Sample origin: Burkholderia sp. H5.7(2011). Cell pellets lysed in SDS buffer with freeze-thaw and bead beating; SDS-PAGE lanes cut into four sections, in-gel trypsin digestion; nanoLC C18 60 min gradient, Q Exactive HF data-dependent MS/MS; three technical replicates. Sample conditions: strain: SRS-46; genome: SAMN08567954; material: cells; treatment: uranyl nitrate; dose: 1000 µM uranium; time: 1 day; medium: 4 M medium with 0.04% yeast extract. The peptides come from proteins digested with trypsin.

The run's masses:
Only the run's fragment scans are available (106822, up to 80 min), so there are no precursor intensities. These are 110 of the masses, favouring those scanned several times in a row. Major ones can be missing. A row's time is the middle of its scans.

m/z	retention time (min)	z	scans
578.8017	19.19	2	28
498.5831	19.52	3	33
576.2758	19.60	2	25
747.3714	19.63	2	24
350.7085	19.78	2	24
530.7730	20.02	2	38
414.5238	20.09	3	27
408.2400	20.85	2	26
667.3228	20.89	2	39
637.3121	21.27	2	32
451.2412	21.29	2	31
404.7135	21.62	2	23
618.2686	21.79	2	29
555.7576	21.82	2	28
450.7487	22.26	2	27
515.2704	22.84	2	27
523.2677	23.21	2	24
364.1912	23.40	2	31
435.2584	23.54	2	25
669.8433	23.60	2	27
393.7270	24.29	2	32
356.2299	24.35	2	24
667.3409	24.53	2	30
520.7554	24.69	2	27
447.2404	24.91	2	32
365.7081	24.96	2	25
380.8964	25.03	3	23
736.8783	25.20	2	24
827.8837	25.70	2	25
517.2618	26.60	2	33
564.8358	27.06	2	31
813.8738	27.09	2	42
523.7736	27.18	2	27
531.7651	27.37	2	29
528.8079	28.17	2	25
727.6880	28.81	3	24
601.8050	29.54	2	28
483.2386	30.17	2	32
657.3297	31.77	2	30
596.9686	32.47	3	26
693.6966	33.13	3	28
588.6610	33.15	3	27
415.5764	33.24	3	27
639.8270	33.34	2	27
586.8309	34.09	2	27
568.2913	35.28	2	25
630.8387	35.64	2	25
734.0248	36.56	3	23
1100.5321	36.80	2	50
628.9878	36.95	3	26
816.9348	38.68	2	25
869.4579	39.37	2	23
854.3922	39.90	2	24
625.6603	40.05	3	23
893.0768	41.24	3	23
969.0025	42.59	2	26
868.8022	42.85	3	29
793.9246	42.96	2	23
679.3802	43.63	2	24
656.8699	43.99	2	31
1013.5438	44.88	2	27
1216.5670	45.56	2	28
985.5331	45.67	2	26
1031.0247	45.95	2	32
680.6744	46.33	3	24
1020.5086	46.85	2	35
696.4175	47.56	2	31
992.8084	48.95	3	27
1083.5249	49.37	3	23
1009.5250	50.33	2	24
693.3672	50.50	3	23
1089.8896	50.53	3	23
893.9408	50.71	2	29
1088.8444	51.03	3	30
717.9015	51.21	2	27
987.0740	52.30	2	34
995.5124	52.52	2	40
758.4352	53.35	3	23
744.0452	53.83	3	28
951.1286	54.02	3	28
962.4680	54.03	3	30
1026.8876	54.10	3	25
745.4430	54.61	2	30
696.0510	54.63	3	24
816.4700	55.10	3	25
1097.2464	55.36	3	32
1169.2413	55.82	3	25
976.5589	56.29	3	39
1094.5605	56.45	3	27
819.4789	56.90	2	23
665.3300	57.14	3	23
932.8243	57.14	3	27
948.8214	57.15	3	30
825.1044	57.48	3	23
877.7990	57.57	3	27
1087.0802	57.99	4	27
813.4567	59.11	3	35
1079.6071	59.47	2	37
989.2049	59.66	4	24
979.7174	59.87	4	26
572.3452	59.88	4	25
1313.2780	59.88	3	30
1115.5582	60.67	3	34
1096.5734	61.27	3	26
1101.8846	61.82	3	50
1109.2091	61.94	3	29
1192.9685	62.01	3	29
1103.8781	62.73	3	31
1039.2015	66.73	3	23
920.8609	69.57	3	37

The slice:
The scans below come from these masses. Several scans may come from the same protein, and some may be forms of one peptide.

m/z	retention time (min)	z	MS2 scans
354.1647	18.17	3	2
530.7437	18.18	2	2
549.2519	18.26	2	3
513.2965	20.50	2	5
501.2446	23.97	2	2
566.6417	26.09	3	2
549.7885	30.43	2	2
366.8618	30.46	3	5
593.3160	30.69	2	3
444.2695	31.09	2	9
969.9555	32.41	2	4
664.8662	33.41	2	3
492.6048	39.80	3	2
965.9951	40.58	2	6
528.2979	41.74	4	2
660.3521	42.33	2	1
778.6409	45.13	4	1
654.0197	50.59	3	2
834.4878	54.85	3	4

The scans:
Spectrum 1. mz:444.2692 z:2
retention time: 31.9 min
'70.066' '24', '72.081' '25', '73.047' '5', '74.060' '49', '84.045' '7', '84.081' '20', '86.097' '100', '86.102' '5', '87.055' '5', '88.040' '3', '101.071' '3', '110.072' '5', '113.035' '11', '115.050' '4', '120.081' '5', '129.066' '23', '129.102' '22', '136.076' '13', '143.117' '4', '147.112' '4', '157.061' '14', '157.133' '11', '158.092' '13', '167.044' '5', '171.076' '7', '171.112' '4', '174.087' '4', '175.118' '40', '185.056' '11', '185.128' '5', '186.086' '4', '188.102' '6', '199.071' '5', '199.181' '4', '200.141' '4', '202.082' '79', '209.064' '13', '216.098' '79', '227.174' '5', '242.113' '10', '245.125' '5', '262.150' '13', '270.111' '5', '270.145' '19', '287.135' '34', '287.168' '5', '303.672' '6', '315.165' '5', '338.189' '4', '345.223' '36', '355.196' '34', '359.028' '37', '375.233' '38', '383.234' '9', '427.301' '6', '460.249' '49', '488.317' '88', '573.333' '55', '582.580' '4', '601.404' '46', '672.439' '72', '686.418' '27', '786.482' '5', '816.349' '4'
Assigned peaks: 175.118 -> y1 +R | 262.150 -> y2 +S | 375.233 -> y3 +L | 488.317 -> y4 +L | 601.404 -> y5 +L | 672.439 -> y6 +A | 786.482 -> y7 +N | 216.098 -> b2 +TN | 287.135 -> b3 +A | 158.092 -> y1-NH3 | 245.125 -> y2-NH3 | 199.071 -> b2-NH3 | 270.111 -> b3-NH3 | 74.060 -> a1 | 188.102 -> a2 | 157.133 -> AL-CO internal | 185.128 -> AL internal | 186.086 -> NA internal | 199.181 -> LL-CO internal | 227.174 -> LL internal | 86.097 -> imm L/I | 87.055 -> imm N
Candidates:
1. TNALLLSR 0.99
Further peaks fit a co-eluting peptide: SNIIDAVR (2+, m/z 444.25): 202.082 -> b2 | 315.165 -> b3 | 345.223 -> y3 | 460.249 -> y4 | 573.333 -> y5 | 686.418 -> y6

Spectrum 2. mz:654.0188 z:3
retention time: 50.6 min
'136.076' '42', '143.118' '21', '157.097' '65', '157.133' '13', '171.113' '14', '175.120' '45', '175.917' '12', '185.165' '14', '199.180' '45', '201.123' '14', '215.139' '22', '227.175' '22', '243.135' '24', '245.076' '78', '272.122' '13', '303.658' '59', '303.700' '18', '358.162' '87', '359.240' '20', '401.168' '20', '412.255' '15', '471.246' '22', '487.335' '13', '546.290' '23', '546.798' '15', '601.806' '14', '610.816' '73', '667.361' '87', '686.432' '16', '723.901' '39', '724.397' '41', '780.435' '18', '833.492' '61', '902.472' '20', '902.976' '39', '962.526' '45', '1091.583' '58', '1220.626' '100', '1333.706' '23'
Assigned peaks: 175.120 -> y1 +R | 359.240 -> y3 +LA | 487.335 -> y4 +K | 686.432 -> y6 +AQ | 833.492 -> y7 +F | 962.526 -> y8 +E | 1091.583 -> y9 +E | 546.290 -> y9++ | 1220.626 -> y10 +E | 610.816 -> y10++ | 1333.706 -> y11 +I | 667.361 -> y11++ | 723.901 -> y12++ +L | 780.435 -> y13++ +L | 902.472 -> y15++ +DE | 157.097 -> b2 +GV | 272.122 -> b3 +D | 401.168 -> b4 +E | 601.806 -> y10-H2O++ | 199.180 -> LL-CO internal | 215.139 -> EL-CO internal | 227.175 -> LL internal | 243.135 -> EL internal | 245.076 -> DE internal | 358.162 -> DEL internal | 471.246 -> DELL internal | 724.397 -> y12++ isotope | 902.976 -> y15++ isotope
Candidates:
1. GVDELLIEEEFAQKLAR 0.99

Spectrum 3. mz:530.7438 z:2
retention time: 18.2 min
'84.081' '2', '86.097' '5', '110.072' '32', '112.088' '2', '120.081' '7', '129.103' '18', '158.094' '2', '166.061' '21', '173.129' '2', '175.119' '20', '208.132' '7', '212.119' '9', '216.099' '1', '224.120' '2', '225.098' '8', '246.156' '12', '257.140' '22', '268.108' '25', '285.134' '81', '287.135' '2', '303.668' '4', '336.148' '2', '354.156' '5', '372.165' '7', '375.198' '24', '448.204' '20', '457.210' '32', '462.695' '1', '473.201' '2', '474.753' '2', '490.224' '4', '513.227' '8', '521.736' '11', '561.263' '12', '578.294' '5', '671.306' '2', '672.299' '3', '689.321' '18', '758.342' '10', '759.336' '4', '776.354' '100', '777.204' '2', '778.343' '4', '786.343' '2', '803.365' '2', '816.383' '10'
Assigned peaks: 175.119 -> y1 +R | 375.198 -> y3 +AE | 490.224 -> y4 +D | 561.263 -> y5 +A | 689.321 -> y6 +Q | 776.354 -> y7 +S | 457.210 -> y8++ +H | 285.134 -> b2 +FH | 372.165 -> b3 +S | 158.094 -> y1-NH3 | 287.135 -> y2-NH3 | 473.201 -> y4-NH3 | 671.306 -> y6-H2O | 672.299 -> y6-NH3 | 758.342 -> y7-H2O | 448.204 -> y8-H2O++ | 354.156 -> b3-H2O | 257.140 -> a2 | 521.736 -> precursor-H2O++ | 216.099 -> SQ internal | 225.098 -> HS internal | 110.072 -> imm H | 112.088 -> imm R-NH3 | 120.081 -> imm F
Candidates:
1. FHSQADAER 0.99

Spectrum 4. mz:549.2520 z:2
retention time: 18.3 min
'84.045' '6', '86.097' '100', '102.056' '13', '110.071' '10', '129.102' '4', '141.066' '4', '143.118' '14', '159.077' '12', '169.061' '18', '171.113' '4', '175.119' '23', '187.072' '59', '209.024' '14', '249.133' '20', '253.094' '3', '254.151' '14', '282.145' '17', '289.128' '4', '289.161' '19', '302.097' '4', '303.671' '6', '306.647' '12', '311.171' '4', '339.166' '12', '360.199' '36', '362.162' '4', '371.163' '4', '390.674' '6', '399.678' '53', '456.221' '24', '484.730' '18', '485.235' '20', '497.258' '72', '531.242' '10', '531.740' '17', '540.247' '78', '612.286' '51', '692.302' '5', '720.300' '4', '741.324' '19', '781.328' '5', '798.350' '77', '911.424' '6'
Assigned peaks: 175.119 -> y1 +R | 289.161 -> y2 +N | 360.199 -> y3 +A | 497.258 -> y4 +H | 612.286 -> y5 +D | 306.647 -> y5++ | 741.324 -> y6 +E | 371.163 -> y6++ | 798.350 -> y7 +G | 399.678 -> y7++ | 911.424 -> y8 +L | 456.221 -> y8++ | 484.730 -> y9++ +G | 187.072 -> b2 +EG | 362.162 -> y6-H2O++ | 781.328 -> y7-NH3 | 390.674 -> y7-H2O++ | 169.061 -> b2-H2O | 282.145 -> b3-H2O | 339.166 -> b4-H2O | 720.300 -> b7-H2O | 102.056 -> a1 | 159.077 -> a2 | 540.247 -> precursor-H2O++ | 143.118 -> GL-CO internal | 171.113 -> GL internal | 253.094 -> DH internal | 302.097 -> GED internal | 84.045 -> imm E-H2O | 86.097 -> imm L/I | 110.071 -> imm H | 485.235 -> y9++ isotope
Candidates:
1. EGLGEDHANR 0.50
2. EGIGEDHANR 0.50
Leucine and isoleucine cannot be told apart here.

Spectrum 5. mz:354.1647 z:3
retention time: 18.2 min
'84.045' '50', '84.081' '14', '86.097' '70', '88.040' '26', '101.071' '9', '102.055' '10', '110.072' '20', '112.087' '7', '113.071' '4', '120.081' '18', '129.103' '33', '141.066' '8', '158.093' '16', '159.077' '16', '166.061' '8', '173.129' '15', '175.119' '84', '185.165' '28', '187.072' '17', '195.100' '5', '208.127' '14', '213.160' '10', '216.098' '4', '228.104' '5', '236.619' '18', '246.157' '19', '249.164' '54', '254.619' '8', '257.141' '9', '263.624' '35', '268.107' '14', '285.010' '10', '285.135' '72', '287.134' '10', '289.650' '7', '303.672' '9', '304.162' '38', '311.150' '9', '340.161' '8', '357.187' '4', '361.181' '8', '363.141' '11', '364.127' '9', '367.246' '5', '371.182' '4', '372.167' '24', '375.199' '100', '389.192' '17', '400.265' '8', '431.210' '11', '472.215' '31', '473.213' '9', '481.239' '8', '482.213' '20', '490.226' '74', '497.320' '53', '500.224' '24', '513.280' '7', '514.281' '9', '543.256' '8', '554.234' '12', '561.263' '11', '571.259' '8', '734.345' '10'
The same neutral mass as scan 3, at another charge and at about the same time. Shared peaks include scan 3's b2, b3, y1, y3, y4 and y5.
Assigned peaks: 175.119 -> y1 +R | 304.162 -> y2 +E | 375.199 -> y3 +A | 490.226 -> y4 +D | 561.263 -> y5 +A | 285.135 -> b2 +FH | 372.167 -> b3 +S | 500.224 -> b4 +Q | 571.259 -> b5 +A | 158.093 -> y1-NH3 | 287.134 -> y2-NH3 | 357.187 -> y3-H2O | 472.215 -> y4-H2O | 543.256 -> y5-H2O | 482.213 -> b4-H2O | 554.234 -> b5-NH3 | 257.141 -> a2 | 159.077 -> AD-CO internal | 187.072 -> AD internal | 216.098 -> SQ internal | 84.045 -> imm E-H2O | 88.040 -> imm D | 101.071 -> imm Q | 102.055 -> imm E | 110.072 -> imm H | 112.087 -> imm R-NH3 | 120.081 -> imm F
Candidates:
1. FHSQADAER 0.99

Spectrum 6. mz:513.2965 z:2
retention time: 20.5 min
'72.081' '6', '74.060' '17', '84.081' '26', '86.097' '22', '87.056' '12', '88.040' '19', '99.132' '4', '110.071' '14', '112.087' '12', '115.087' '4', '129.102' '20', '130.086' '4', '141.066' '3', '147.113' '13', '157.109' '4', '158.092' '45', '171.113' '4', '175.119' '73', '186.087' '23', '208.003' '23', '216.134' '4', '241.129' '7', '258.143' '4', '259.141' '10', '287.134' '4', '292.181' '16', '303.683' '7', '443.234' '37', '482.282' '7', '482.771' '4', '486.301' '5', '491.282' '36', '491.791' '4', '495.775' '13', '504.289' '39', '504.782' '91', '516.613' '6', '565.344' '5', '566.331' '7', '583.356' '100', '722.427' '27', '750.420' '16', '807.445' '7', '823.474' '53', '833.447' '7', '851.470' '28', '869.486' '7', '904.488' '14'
Assigned peaks: 175.119 -> y1 +R | 486.301 -> y4 +PLT | 583.356 -> y5 +P | 292.181 -> y5++ | 186.087 -> b2 +NA | 287.134 -> b3 +T | 443.234 -> b4 +R | 750.420 -> b7 +PPL | 851.470 -> b8 +T | 157.109 -> y1-H2O | 565.344 -> y5-H2O | 566.331 -> y5-NH3 | 722.427 -> y6-NH3 | 823.474 -> y7-NH3 | 87.056 -> a1 | 158.092 -> a2 | 259.141 -> a3 | 504.289 -> precursor-H2O++ | 504.782 -> precursor-NH3++ | 74.060 -> imm T | 86.097 -> imm L/I | 112.087 -> imm R-NH3
Candidates:
1. NATRPPLTR 0.99

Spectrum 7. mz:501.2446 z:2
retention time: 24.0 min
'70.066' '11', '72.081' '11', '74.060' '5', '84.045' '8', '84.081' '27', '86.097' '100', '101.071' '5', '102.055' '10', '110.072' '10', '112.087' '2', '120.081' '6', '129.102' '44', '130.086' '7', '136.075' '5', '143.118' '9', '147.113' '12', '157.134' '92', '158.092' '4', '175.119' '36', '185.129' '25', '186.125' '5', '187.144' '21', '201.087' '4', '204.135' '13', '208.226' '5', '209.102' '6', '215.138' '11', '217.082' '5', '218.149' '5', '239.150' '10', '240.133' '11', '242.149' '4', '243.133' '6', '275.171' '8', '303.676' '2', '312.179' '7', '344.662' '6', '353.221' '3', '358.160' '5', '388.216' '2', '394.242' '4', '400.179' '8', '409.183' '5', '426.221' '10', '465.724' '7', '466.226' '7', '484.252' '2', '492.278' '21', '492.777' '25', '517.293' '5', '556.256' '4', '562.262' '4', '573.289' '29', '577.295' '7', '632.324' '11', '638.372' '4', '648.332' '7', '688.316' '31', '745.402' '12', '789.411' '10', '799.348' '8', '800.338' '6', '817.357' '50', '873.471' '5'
Assigned peaks: 175.119 -> y1 +R | 312.179 -> y2 +H | 426.221 -> y3 +N | 573.289 -> y4 +F | 688.316 -> y5 +D | 344.662 -> y5++ | 817.357 -> y6 +E | 409.183 -> y6++ | 465.724 -> y7++ +L | 185.129 -> b2 +AL | 158.092 -> y1-NH3 | 799.348 -> y6-H2O | 800.338 -> y6-NH3 | 400.179 -> y6-H2O++ | 157.134 -> a2 | 215.138 -> LE-CO internal | 243.133 -> LE internal | 358.160 -> LED internal | 84.045 -> imm E-H2O | 86.097 -> imm L/I | 102.055 -> imm E | 110.072 -> imm H | 112.087 -> imm R-NH3 | 120.081 -> imm F | 466.226 -> y7++ isotope
Candidates:
1. ALEDFNHR 0.99

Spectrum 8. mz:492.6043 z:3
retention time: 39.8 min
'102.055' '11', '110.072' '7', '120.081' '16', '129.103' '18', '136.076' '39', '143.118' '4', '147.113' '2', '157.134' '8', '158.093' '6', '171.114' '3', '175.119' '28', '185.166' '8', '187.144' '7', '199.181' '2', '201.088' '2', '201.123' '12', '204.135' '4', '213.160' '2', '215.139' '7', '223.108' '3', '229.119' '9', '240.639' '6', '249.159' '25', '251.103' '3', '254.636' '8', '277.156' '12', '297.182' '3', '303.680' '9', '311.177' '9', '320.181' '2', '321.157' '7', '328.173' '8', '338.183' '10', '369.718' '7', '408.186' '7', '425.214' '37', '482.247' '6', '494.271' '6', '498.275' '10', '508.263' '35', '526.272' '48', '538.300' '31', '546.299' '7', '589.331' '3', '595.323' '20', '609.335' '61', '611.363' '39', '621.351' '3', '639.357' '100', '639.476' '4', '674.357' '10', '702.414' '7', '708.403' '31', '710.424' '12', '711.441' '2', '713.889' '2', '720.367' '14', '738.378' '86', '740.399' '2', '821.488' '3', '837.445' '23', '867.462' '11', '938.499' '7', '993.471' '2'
Assigned peaks: 175.119 -> y1 +R | 338.183 -> y2 +Y | 425.214 -> y3 +S | 538.300 -> y4 +L | 609.335 -> y5 +A | 738.378 -> y6 +E | 837.445 -> y7 +V | 328.173 -> b4 | 526.272 -> b6 +PT | 639.357 -> b7 +L | 320.181 -> b7++ | 369.718 -> b8++ +V | 867.462 -> b9 +E | 938.499 -> b10 +A | 158.093 -> y1-NH3 | 321.157 -> y2-NH3 | 408.186 -> y3-NH3 | 720.367 -> y6-H2O | 508.263 -> b6-H2O | 254.636 -> b6-H2O++ | 621.351 -> b7-H2O | 311.177 -> b7-H2O++ | 498.275 -> a6 | 611.363 -> a7 | 185.166 -> LV-CO internal | 187.144 -> TL-CO internal | 201.088 -> EA internal | 201.123 -> LS internal | 213.160 -> LV internal | 215.139 -> TL internal | 223.108 -> SY-CO internal | 229.119 -> VE internal | 251.103 -> SY internal | 102.055 -> imm E | 136.076 -> imm Y
Candidates:
1. RGGGPTLVEALSYR 0.99

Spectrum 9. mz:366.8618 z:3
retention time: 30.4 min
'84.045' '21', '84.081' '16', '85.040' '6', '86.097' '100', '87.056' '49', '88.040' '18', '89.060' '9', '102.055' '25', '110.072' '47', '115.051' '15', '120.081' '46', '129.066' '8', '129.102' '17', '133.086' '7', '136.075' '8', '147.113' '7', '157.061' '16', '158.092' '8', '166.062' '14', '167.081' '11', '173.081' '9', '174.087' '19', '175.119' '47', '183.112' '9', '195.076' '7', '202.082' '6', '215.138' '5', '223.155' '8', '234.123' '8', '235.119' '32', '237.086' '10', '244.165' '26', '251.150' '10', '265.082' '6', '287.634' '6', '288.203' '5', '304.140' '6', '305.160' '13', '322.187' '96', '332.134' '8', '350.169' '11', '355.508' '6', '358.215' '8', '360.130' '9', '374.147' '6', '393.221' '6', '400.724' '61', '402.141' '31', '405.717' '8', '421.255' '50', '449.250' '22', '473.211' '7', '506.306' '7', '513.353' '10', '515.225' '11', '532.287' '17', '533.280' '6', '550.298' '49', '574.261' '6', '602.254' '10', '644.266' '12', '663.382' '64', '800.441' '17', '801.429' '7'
Assigned peaks: 175.119 -> y1 +R | 322.187 -> y2 +F | 421.255 -> y3 +V | 550.298 -> y4 +E | 663.382 -> y5 +L | 800.441 -> y6 +H | 400.724 -> y6++ | 449.250 -> y7++ +P | 202.082 -> b2 +NS | 158.092 -> y1-NH3 | 305.160 -> y2-NH3 | 532.287 -> y4-H2O | 87.056 -> a1 | 174.087 -> a2 | 223.155 -> HL-CO internal | 235.119 -> PH internal | 251.150 -> HL internal | 84.045 -> imm E-H2O | 86.097 -> imm L/I | 102.055 -> imm E | 110.072 -> imm H | 120.081 -> imm F
Candidates:
1. NSPHLEVFR 0.99

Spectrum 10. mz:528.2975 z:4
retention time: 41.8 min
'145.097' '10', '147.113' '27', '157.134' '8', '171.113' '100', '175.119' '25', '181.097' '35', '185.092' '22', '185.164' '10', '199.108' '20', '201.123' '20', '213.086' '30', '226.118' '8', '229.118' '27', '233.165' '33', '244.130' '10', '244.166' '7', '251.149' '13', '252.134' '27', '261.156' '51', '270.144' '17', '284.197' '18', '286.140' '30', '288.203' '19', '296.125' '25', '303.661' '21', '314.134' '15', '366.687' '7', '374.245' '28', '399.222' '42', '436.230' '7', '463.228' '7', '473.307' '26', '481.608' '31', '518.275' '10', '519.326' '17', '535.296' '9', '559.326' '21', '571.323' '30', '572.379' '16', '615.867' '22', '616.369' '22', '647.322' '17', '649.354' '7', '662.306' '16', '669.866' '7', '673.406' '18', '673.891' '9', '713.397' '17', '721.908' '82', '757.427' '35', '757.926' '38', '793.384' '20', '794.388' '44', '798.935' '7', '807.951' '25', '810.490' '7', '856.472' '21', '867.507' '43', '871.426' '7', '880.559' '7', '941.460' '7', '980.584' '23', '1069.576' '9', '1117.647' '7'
Assigned peaks: 147.113 -> y1 +K | 261.156 -> y2 +N | 473.307 -> y4 +VL | 572.379 -> y5 +V | 810.490 -> y7 +HT | 867.507 -> y8 +G | 980.584 -> y9 +I | 1117.647 -> y10 +H | 559.326 -> y10++ | 615.867 -> y11++ +I | 721.908 -> y13++ +PD | 481.608 -> y13+++ | 757.427 -> y14++ +A | 807.951 -> y15++ +T | 856.472 -> y16++ +P | 571.323 -> y16+++ | 171.113 -> b2 +LG | 284.197 -> b3 +L | 399.222 -> b4 +D | 244.130 -> y2-NH3 | 713.397 -> y13-NH3++ | 181.097 -> PT-H2O internal | 185.092 -> DP-CO internal | 199.108 -> PT internal | 201.123 -> TV internal | 213.086 -> DP internal | 229.118 -> LD internal | 251.149 -> IH internal | 252.134 -> PTA-H2O internal | 270.144 -> PTA internal | 286.140 -> GLD internal | 296.125 -> DPT-H2O internal | 314.134 -> DPT internal | 463.228 -> PDIH internal | 616.369 -> y11++ isotope | 757.926 -> y14++ isotope
Candidates:
1. LGLDPTAPDIHIGHTVVLNK 0.99

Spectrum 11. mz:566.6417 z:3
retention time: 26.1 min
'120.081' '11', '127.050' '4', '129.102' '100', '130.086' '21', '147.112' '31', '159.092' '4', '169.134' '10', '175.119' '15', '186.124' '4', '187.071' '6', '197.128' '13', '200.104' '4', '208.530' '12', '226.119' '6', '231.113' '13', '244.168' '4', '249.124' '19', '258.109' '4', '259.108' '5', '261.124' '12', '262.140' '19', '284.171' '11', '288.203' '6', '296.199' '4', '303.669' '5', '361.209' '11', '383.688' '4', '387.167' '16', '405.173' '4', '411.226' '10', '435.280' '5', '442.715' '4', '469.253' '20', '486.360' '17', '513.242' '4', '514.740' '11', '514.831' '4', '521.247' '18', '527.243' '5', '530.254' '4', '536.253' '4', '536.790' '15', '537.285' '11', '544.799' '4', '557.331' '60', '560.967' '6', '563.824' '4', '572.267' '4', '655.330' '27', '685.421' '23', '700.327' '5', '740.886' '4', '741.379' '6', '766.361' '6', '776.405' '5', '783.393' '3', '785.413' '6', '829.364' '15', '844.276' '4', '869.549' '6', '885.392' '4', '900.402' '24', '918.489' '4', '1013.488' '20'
Assigned peaks: 147.112 -> y1 +K | 262.140 -> y2 +D | 361.209 -> y3 +V | 557.331 -> y5 +PV | 685.421 -> y6 +K | 869.549 -> y8 +AI | 435.280 -> y8++ | 785.413 -> y15++ | 829.364 -> b8 | 900.402 -> b9 +A | 1013.488 -> b10 +I | 776.405 -> b15++ | 129.102 -> y1-H2O | 130.086 -> y1-NH3 | 740.886 -> y14-H2O++ | 741.379 -> y14-NH3++ | 560.967 -> precursor-NH3+++ | 258.109 -> Q[Deamidated]AG internal | 296.199 -> PVV internal | 411.226 -> PVVD internal
Candidates:
1. KAQEQ[Deamidated]AGDAIKPVVDK 0.55
2. KAQ[Deamidated]EQAGDAIKPVVDK 0.40
The doubt is over which residue is modified.

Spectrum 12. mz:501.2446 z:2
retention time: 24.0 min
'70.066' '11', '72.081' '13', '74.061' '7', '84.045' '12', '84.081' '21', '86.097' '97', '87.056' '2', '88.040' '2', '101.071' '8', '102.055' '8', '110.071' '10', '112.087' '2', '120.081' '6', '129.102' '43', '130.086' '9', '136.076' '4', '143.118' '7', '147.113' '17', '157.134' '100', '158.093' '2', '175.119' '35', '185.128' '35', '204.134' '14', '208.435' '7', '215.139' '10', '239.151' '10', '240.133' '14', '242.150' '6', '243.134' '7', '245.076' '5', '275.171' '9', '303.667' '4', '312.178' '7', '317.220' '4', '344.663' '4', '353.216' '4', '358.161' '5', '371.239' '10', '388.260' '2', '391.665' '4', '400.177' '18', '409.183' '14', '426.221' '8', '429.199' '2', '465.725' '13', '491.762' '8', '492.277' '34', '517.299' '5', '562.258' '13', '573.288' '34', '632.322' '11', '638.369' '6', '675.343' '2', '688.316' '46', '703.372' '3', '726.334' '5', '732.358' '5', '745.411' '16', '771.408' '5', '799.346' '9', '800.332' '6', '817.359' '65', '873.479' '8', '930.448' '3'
The same precursor as scan 7 and at about the same time. The peaks in common include scan 7's y2, y3, y4, y5, y5++, y6, y6++ and y7++.
Assigned peaks: 175.119 -> y1 +R | 312.178 -> y2 +H | 426.221 -> y3 +N | 573.288 -> y4 +F | 688.316 -> y5 +D | 344.663 -> y5++ | 817.359 -> y6 +E | 409.183 -> y6++ | 930.448 -> y7 +L | 465.725 -> y7++ | 185.128 -> b2 +AL | 429.199 -> b4 +ED | 158.093 -> y1-NH3 | 799.346 -> y6-H2O | 800.332 -> y6-NH3 | 400.177 -> y6-H2O++ | 157.134 -> a2 | 215.139 -> LE-CO internal | 243.134 -> LE internal | 245.076 -> ED internal | 358.161 -> LED internal | 84.045 -> imm E-H2O | 86.097 -> imm L/I | 87.056 -> imm N | 88.040 -> imm D | 102.055 -> imm E | 110.071 -> imm H | 112.087 -> imm R-NH3 | 120.081 -> imm F
Candidates:
1. ALEDFNHR 0.99

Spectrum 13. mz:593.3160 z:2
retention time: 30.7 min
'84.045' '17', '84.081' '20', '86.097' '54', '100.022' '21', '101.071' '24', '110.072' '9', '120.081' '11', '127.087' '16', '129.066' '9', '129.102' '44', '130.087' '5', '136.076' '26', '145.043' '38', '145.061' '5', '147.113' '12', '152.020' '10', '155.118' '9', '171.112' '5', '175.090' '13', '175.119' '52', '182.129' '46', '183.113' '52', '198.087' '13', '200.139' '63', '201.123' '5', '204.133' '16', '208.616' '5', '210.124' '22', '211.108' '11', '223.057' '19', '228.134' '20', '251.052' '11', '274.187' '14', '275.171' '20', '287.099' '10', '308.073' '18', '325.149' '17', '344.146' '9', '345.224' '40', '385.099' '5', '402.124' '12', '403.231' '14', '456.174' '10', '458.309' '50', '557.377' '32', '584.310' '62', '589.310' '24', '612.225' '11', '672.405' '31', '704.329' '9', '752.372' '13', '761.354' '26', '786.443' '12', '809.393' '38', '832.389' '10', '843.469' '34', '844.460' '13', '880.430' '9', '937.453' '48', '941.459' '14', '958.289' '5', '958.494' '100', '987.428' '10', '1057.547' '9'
Assigned peaks: 175.119 -> y1 +R | 274.187 -> y2 +V | 345.224 -> y3 +A | 458.309 -> y4 +I | 557.377 -> y5 +V | 672.405 -> y6 +D | 786.443 -> y7 +N | 843.469 -> y8 +G | 958.494 -> y9 +D | 228.134 -> b2 +QV | 941.459 -> y9-NH3 | 210.124 -> b2-H2O | 211.108 -> b2-NH3 | 325.149 -> b3-H2O | 612.225 -> b6-NH3 | 101.071 -> a1 | 200.139 -> a2 | 584.310 -> precursor-H2O++ | 171.112 -> AV internal | 287.099 -> DGN internal | 402.124 -> DGND internal | 84.045 -> imm Q-NH3 | 86.097 -> imm L/I
Candidates:
1. QVDGNDVIAVR 0.99

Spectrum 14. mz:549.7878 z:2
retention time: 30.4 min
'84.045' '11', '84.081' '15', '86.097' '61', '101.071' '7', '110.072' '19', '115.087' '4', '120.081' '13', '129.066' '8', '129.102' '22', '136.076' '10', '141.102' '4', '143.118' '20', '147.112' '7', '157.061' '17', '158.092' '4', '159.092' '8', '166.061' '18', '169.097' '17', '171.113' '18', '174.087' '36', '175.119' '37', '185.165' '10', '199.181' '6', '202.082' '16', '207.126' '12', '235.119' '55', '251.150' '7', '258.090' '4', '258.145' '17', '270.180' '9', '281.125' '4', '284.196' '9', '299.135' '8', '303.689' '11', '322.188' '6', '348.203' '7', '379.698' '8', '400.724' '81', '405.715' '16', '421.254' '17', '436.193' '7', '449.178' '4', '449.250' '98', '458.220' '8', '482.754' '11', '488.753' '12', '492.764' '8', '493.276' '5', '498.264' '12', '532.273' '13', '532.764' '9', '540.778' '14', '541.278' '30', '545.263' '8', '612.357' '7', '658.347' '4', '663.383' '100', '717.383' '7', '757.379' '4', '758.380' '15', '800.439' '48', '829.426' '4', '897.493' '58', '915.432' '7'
Same neutral mass as scan 9, in a different charge state and at about the same time. The peaks in common include scan 9's b2, y1, y2, y3, y5, y6, y6++ and y7++.
Assigned peaks: 175.119 -> y1 +R | 322.188 -> y2 +F | 421.254 -> y3 +V | 663.383 -> y5 +LE | 800.439 -> y6 +H | 400.724 -> y6++ | 897.493 -> y7 +P | 449.250 -> y7++ | 492.764 -> y8++ +S | 202.082 -> b2 +NS | 299.135 -> b3 +P | 436.193 -> b4 +H | 158.092 -> y1-NH3 | 281.125 -> b3-H2O | 174.087 -> a2 | 540.778 -> precursor-H2O++ | 541.278 -> precursor-NH3++ | 235.119 -> PH internal | 251.150 -> HL internal | 348.203 -> PHL internal | 84.045 -> imm E-H2O | 86.097 -> imm L/I | 110.072 -> imm H | 120.081 -> imm F
Candidates:
1. NSPHLEVFR 0.99

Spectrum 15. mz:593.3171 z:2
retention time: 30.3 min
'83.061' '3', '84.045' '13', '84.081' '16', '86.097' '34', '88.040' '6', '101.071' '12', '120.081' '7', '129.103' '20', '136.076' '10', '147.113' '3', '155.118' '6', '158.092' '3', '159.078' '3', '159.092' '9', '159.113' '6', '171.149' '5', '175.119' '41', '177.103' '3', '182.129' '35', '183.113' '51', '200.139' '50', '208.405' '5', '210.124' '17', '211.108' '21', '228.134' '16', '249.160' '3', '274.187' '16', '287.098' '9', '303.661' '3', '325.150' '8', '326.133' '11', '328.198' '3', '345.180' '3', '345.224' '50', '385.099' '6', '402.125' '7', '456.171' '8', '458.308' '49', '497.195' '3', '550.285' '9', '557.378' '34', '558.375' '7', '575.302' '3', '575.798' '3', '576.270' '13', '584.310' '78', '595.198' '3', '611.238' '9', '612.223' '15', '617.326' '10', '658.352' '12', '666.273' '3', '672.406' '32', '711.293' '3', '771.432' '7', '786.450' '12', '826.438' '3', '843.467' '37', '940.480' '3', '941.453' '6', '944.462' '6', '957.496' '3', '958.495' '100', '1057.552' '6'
The same precursor as scan 13 and at about the same time. Recurring here: scan 13's y2, y3, y4, y5, y6, y7, y8 and y9.
Assigned peaks: 175.119 -> y1 +R | 274.187 -> y2 +V | 345.224 -> y3 +A | 458.308 -> y4 +I | 557.378 -> y5 +V | 672.406 -> y6 +D | 786.450 -> y7 +N | 843.467 -> y8 +G | 958.495 -> y9 +D | 228.134 -> b2 +QV | 158.092 -> y1-NH3 | 328.198 -> y3-NH3 | 826.438 -> y8-NH3 | 940.480 -> y9-H2O | 210.124 -> b2-H2O | 211.108 -> b2-NH3 | 325.150 -> b3-H2O | 326.133 -> b3-NH3 | 497.195 -> b5-NH3 | 611.238 -> b6-H2O | 612.223 -> b6-NH3 | 711.293 -> b7-NH3 | 101.071 -> a1 | 200.139 -> a2 | 584.310 -> precursor-H2O++ | 287.098 -> DGN internal | 402.125 -> DGND internal | 84.045 -> imm Q-NH3 | 86.097 -> imm L/I | 88.040 -> imm D
Candidates:
1. QVDGNDVIAVR 0.99

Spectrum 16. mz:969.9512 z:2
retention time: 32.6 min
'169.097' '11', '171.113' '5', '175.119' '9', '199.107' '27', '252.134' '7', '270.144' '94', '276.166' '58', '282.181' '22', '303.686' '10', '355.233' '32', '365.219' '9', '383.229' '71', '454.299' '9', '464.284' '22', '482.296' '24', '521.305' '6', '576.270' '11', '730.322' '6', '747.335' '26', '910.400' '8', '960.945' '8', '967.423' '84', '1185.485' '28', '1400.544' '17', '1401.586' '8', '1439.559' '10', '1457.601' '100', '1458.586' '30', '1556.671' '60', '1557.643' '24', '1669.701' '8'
Assigned peaks: -
Candidates: no reliable match

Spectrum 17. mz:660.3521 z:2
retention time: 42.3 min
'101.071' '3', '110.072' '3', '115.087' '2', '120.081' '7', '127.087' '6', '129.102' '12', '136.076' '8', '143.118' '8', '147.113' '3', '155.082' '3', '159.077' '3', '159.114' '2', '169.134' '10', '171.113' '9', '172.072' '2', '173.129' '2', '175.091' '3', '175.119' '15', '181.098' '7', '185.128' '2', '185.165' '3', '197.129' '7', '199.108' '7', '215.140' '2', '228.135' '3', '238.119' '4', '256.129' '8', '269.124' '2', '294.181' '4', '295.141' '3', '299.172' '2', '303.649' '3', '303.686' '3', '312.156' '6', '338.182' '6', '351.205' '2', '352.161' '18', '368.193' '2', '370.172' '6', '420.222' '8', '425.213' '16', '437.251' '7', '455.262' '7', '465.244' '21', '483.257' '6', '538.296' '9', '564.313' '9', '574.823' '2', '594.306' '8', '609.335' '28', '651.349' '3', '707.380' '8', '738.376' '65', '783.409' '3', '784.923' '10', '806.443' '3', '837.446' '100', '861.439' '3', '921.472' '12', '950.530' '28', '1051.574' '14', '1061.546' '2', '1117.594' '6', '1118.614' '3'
Relative to scan 8, this peptide measures about 156.10 Da lighter. Shared peaks include scan 8's y1, y2, y3, y4, y5, y6 and y7. Shifted by that mass: that scan's b4 to 172.072 (b3 here), b6 to 370.172 (b5 here), b7 to 483.257 (b6 here).
Assigned peaks: 175.119 -> y1 +R | 338.182 -> y2 +Y | 425.213 -> y3 +S | 538.296 -> y4 +L | 609.335 -> y5 +A | 738.376 -> y6 +E | 837.446 -> y7 +V | 950.530 -> y8 +L | 1051.574 -> y9 +T | 574.823 -> y10++ +P | 172.072 -> b3 +GGG | 269.124 -> b4 +P | 370.172 -> b5 +T | 483.257 -> b6 +L | 352.161 -> b5-H2O | 465.244 -> b6-H2O | 564.313 -> b7-H2O | 455.262 -> a6 | 651.349 -> precursor-H2O++ | 127.087 -> GP-CO internal | 155.082 -> GP internal | 171.113 -> PT-CO internal | 181.098 -> PT-H2O internal | 185.128 -> AL internal | 197.129 -> TL-H2O internal | 199.108 -> PT internal | 215.140 -> TL internal | 238.119 -> GPT-H2O internal | 256.129 -> GPT internal | 136.076 -> imm Y
Candidates:
1. GGGPTLVEALSYR 0.99

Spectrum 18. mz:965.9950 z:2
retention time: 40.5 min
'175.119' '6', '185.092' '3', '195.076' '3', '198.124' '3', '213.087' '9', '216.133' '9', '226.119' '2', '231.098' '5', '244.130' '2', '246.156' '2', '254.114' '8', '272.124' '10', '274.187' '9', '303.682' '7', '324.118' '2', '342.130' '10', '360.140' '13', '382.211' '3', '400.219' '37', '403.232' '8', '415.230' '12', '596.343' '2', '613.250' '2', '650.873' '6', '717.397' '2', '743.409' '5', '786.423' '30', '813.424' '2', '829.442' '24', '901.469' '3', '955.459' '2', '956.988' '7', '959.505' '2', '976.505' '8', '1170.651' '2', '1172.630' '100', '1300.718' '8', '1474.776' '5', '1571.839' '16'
Assigned peaks: 175.119 -> y1 +R | 274.187 -> y2 +V | 403.232 -> y3 +E | 829.442 -> y7 | 976.505 -> y8 +F | 1172.630 -> y10 +PV | 1300.718 -> y11 +K | 650.873 -> y11++ | 1474.776 -> y13 +SS | 1571.839 -> y14 +P | 786.423 -> y14++ | 901.469 -> y16++ +TE | 231.098 -> b2 +[Acetyl]-ST | 360.140 -> b3 +E | 213.087 -> b2-H2O | 342.130 -> b3-H2O | 613.250 -> b6-H2O | 956.988 -> precursor-H2O++ | 185.092 -> PS internal | 198.124 -> SK-H2O internal | 216.133 -> SK internal | 254.114 -> PSS-H2O internal | 272.124 -> PSS internal | 400.219 -> PSSK internal | 596.343 -> PSSKPV internal
Candidates:
1. [Acetyl]-STEPSSKPVFPITDEVR 0.99

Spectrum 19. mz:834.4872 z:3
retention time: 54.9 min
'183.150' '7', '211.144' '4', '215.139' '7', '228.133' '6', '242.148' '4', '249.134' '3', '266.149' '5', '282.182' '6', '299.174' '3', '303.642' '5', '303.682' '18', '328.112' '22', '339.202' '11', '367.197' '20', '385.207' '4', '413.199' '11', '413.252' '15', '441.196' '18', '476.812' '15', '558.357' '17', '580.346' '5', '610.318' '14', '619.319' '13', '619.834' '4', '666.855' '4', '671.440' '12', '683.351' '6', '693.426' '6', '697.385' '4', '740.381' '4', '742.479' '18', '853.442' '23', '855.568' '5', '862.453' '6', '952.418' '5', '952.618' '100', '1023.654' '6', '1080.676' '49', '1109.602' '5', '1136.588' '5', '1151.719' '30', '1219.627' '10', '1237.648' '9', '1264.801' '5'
Assigned peaks: 558.357 -> y5 | 671.440 -> y6 +I | 742.479 -> y7 +A | 855.568 -> y8 +L | 952.618 -> y9 +P | 476.812 -> y9++ | 1023.654 -> y10 +A | 1080.676 -> y11 +G | 1151.719 -> y12 +A | 1264.801 -> y13 +L | 413.252 -> b5 | 853.442 -> b9 | 1136.588 -> b12 +PSV | 1237.648 -> b13 +T | 619.319 -> b13++ | 1219.627 -> b13-H2O | 610.318 -> b13-H2O++ | 666.855 -> b14-H2O++ | 183.150 -> IP-CO internal | 211.144 -> IP internal | 215.139 -> TL internal | 242.148 -> QL internal | 282.182 -> APL internal | 328.112 -> PDD internal | 339.202 -> GAPL internal | 385.207 -> PSVT internal | 441.196 -> PDDI internal | 580.346 -> PLAIGQ internal
Candidates:
1. AKGGVPDDIPSVTLAGAPLAIGQLLK 0.90

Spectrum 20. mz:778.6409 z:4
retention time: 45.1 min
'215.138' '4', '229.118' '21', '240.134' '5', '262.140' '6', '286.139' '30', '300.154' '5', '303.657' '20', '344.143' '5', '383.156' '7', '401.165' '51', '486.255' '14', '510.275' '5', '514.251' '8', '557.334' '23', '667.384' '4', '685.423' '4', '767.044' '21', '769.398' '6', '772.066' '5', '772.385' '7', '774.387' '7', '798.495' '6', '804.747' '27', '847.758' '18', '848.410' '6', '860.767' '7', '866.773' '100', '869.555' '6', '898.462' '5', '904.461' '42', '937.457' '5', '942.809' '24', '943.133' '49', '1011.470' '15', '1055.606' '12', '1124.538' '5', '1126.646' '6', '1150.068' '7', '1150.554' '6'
Assigned peaks: 262.140 -> y2 +DK | 557.334 -> y5 +PVV | 685.423 -> y6 +K | 798.495 -> y7 +I | 869.555 -> y8 +A | 1150.068 -> y21++ | 767.044 -> y21+++ | 804.747 -> y22+++ +L | 847.758 -> y23+++ +E | 866.773 -> y24+++ +G | 904.461 -> y25+++ +L | 942.809 -> y26+++ +D | 286.139 -> b3 +GDL | 401.165 -> b4 +D | 514.251 -> b5 +L | 383.156 -> b4-H2O | 486.255 -> a5 | 774.387 -> precursor-NH3++++ | 229.118 -> DL internal | 300.154 -> LGE internal | 344.143 -> DLD internal
Candidates:
1. GDLDLGELN[Deamidated]DDEKKAQEQAGDAIKPVVDK 0.40
2. GDLDLGELNDDEKKAQEQ[Deamidated]AGDAIKPVVDK 0.15
3. GDLDLGELNDDEKKAQ[Deamidated]EQAGDAIKPVVDK 0.15
4. GDLDLGELNDDEKKAQEQAGDAIKPVVDK via the M+1 peak 0.05

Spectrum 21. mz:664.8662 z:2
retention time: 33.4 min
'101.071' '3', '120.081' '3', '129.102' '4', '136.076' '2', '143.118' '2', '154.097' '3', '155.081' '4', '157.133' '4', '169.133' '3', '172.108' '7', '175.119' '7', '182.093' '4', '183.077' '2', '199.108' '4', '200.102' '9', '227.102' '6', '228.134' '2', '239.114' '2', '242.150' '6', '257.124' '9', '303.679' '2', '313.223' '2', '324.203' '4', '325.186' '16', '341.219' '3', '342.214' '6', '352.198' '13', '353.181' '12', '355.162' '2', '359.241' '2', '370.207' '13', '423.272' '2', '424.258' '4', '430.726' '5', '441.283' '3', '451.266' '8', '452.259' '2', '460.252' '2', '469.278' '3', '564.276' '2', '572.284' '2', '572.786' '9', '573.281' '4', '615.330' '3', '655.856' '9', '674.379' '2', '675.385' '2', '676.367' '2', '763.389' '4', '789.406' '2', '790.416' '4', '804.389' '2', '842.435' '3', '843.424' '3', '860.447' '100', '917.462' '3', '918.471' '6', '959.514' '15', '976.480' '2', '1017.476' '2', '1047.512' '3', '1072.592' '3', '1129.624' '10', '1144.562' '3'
Assigned peaks: 175.119 -> y1 +R | 359.241 -> y3 +AL | 676.367 -> y6 +TSE | 763.389 -> y7 +S | 860.447 -> y8 +P | 430.726 -> y8++ | 959.514 -> y9 +V | 1072.592 -> y10 +L | 1129.624 -> y11 +G | 200.102 -> b2 +QA | 257.124 -> b3 +G | 370.207 -> b4 +L | 469.278 -> b5 +V | 342.214 -> y3-NH3 | 842.435 -> y8-H2O | 843.424 -> y8-NH3 | 182.093 -> b2-H2O | 183.077 -> b2-NH3 | 239.114 -> b3-H2O | 352.198 -> b4-H2O | 353.181 -> b4-NH3 | 451.266 -> b5-H2O | 101.071 -> a1 | 172.108 -> a2 | 441.283 -> a5 | 655.856 -> precursor-H2O++ | 242.150 -> AGL internal | 341.219 -> AGLV internal
Candidates:
1. QAGLVPSTSEALR 0.99

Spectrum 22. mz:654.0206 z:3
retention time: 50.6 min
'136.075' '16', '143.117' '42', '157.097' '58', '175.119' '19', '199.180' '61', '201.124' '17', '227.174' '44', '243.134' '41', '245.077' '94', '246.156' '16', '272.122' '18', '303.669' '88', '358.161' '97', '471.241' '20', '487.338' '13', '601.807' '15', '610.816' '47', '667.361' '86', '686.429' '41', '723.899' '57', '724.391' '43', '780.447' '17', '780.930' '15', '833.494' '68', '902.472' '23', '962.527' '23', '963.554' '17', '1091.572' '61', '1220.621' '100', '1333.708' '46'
Same precursor as scan 2 and at about the same time. The peaks in common include that scan's y9, y10, y10++, y11, y11++, y12++, y13++ and y15++.
Assigned peaks: 175.119 -> y1 +R | 246.156 -> y2 +A | 487.338 -> y4 +KL | 686.429 -> y6 +AQ | 833.494 -> y7 +F | 962.527 -> y8 +E | 1091.572 -> y9 +E | 1220.621 -> y10 +E | 610.816 -> y10++ | 1333.708 -> y11 +I | 667.361 -> y11++ | 723.899 -> y12++ +L | 780.447 -> y13++ +L | 902.472 -> y15++ +DE | 157.097 -> b2 +GV | 272.122 -> b3 +D | 601.807 -> y10-H2O++ | 199.180 -> LL-CO internal | 227.174 -> LL internal | 243.134 -> EL internal | 245.077 -> DE internal | 358.161 -> DEL internal | 471.241 -> DELL internal
Candidates:
1. GVDELLIEEEFAQKLAR 0.99

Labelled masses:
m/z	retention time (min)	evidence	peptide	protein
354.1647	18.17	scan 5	FHSQADAER	tyrS
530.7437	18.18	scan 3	FHSQADAER	tyrS
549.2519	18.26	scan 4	EGLGEDHANR (I or L uncertain)	htpG
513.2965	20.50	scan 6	NATRPPLTR	tyrS
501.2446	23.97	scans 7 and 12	ALEDFNHR	tyrS
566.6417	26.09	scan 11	KAQEQ[Deamidated]AGDAIKPVVDK (site uncertain)	htpG
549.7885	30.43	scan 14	NSPHLEVFR	htpG
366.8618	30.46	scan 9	NSPHLEVFR	htpG
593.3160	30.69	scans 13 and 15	QVDGNDVIAVR	Pyruvate dehydrogenase E1 component subunit alpha (A0A1B4PUX5)
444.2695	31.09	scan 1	TNALLLSR	htpG
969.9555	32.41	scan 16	no label	-
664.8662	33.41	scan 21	QAGLVPSTSEALR	tyrS
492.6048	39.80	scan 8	RGGGPTLVEALSYR	Pyruvate dehydrogenase E1 component subunit alpha (A0A1B4PUX5)
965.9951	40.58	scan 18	[Acetyl]-STEPSSKPVFPITDEVR	tyrS
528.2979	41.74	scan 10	LGLDPTAPDIHIGHTVVLNK	tyrS
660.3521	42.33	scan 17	GGGPTLVEALSYR	Pyruvate dehydrogenase E1 component subunit alpha (A0A1B4PUX5)
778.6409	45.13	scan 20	GDLDLGELN[Deamidated]DDEKKAQEQAGDAIKPVVDK (only a guess)	htpG, if the peptide is right
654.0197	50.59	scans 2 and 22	GVDELLIEEEFAQKLAR	tyrS
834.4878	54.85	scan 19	AKGGVPDDIPSVTLAGAPLAIGQLLK	tyrS

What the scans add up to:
- Scans 1, 4, 9, 11 and 14: 4 peptides of Chaperone protein HtpG (htpG, A0AAW3MNB6, Burkholderia ubonensis). These scans cover residues 391-400, 450-458, 506-521 and 623-630 of its 632 residues. Scan 20 may belong here too.
- Scans 2, 3, 5, 6, 7, 10, 12, 18, 19, 21 and 22: 8 peptides of Tyrosine--tRNA ligase (tyrS, A0AA88Z4A7, Burkholderia cepacia). These scans cover residues 2-18, 27-43, 55-74, 103-111 and 316-371 of its 413 residues.
- Scans 8, 13, 15 and 17: 3 peptides of Pyruvate dehydrogenase E1 component subunit alpha (WT26_18245, A0A1B4PUX5, Burkholderia cepacia). These scans cover residues 221-231 and 243-256 of its 362 residues.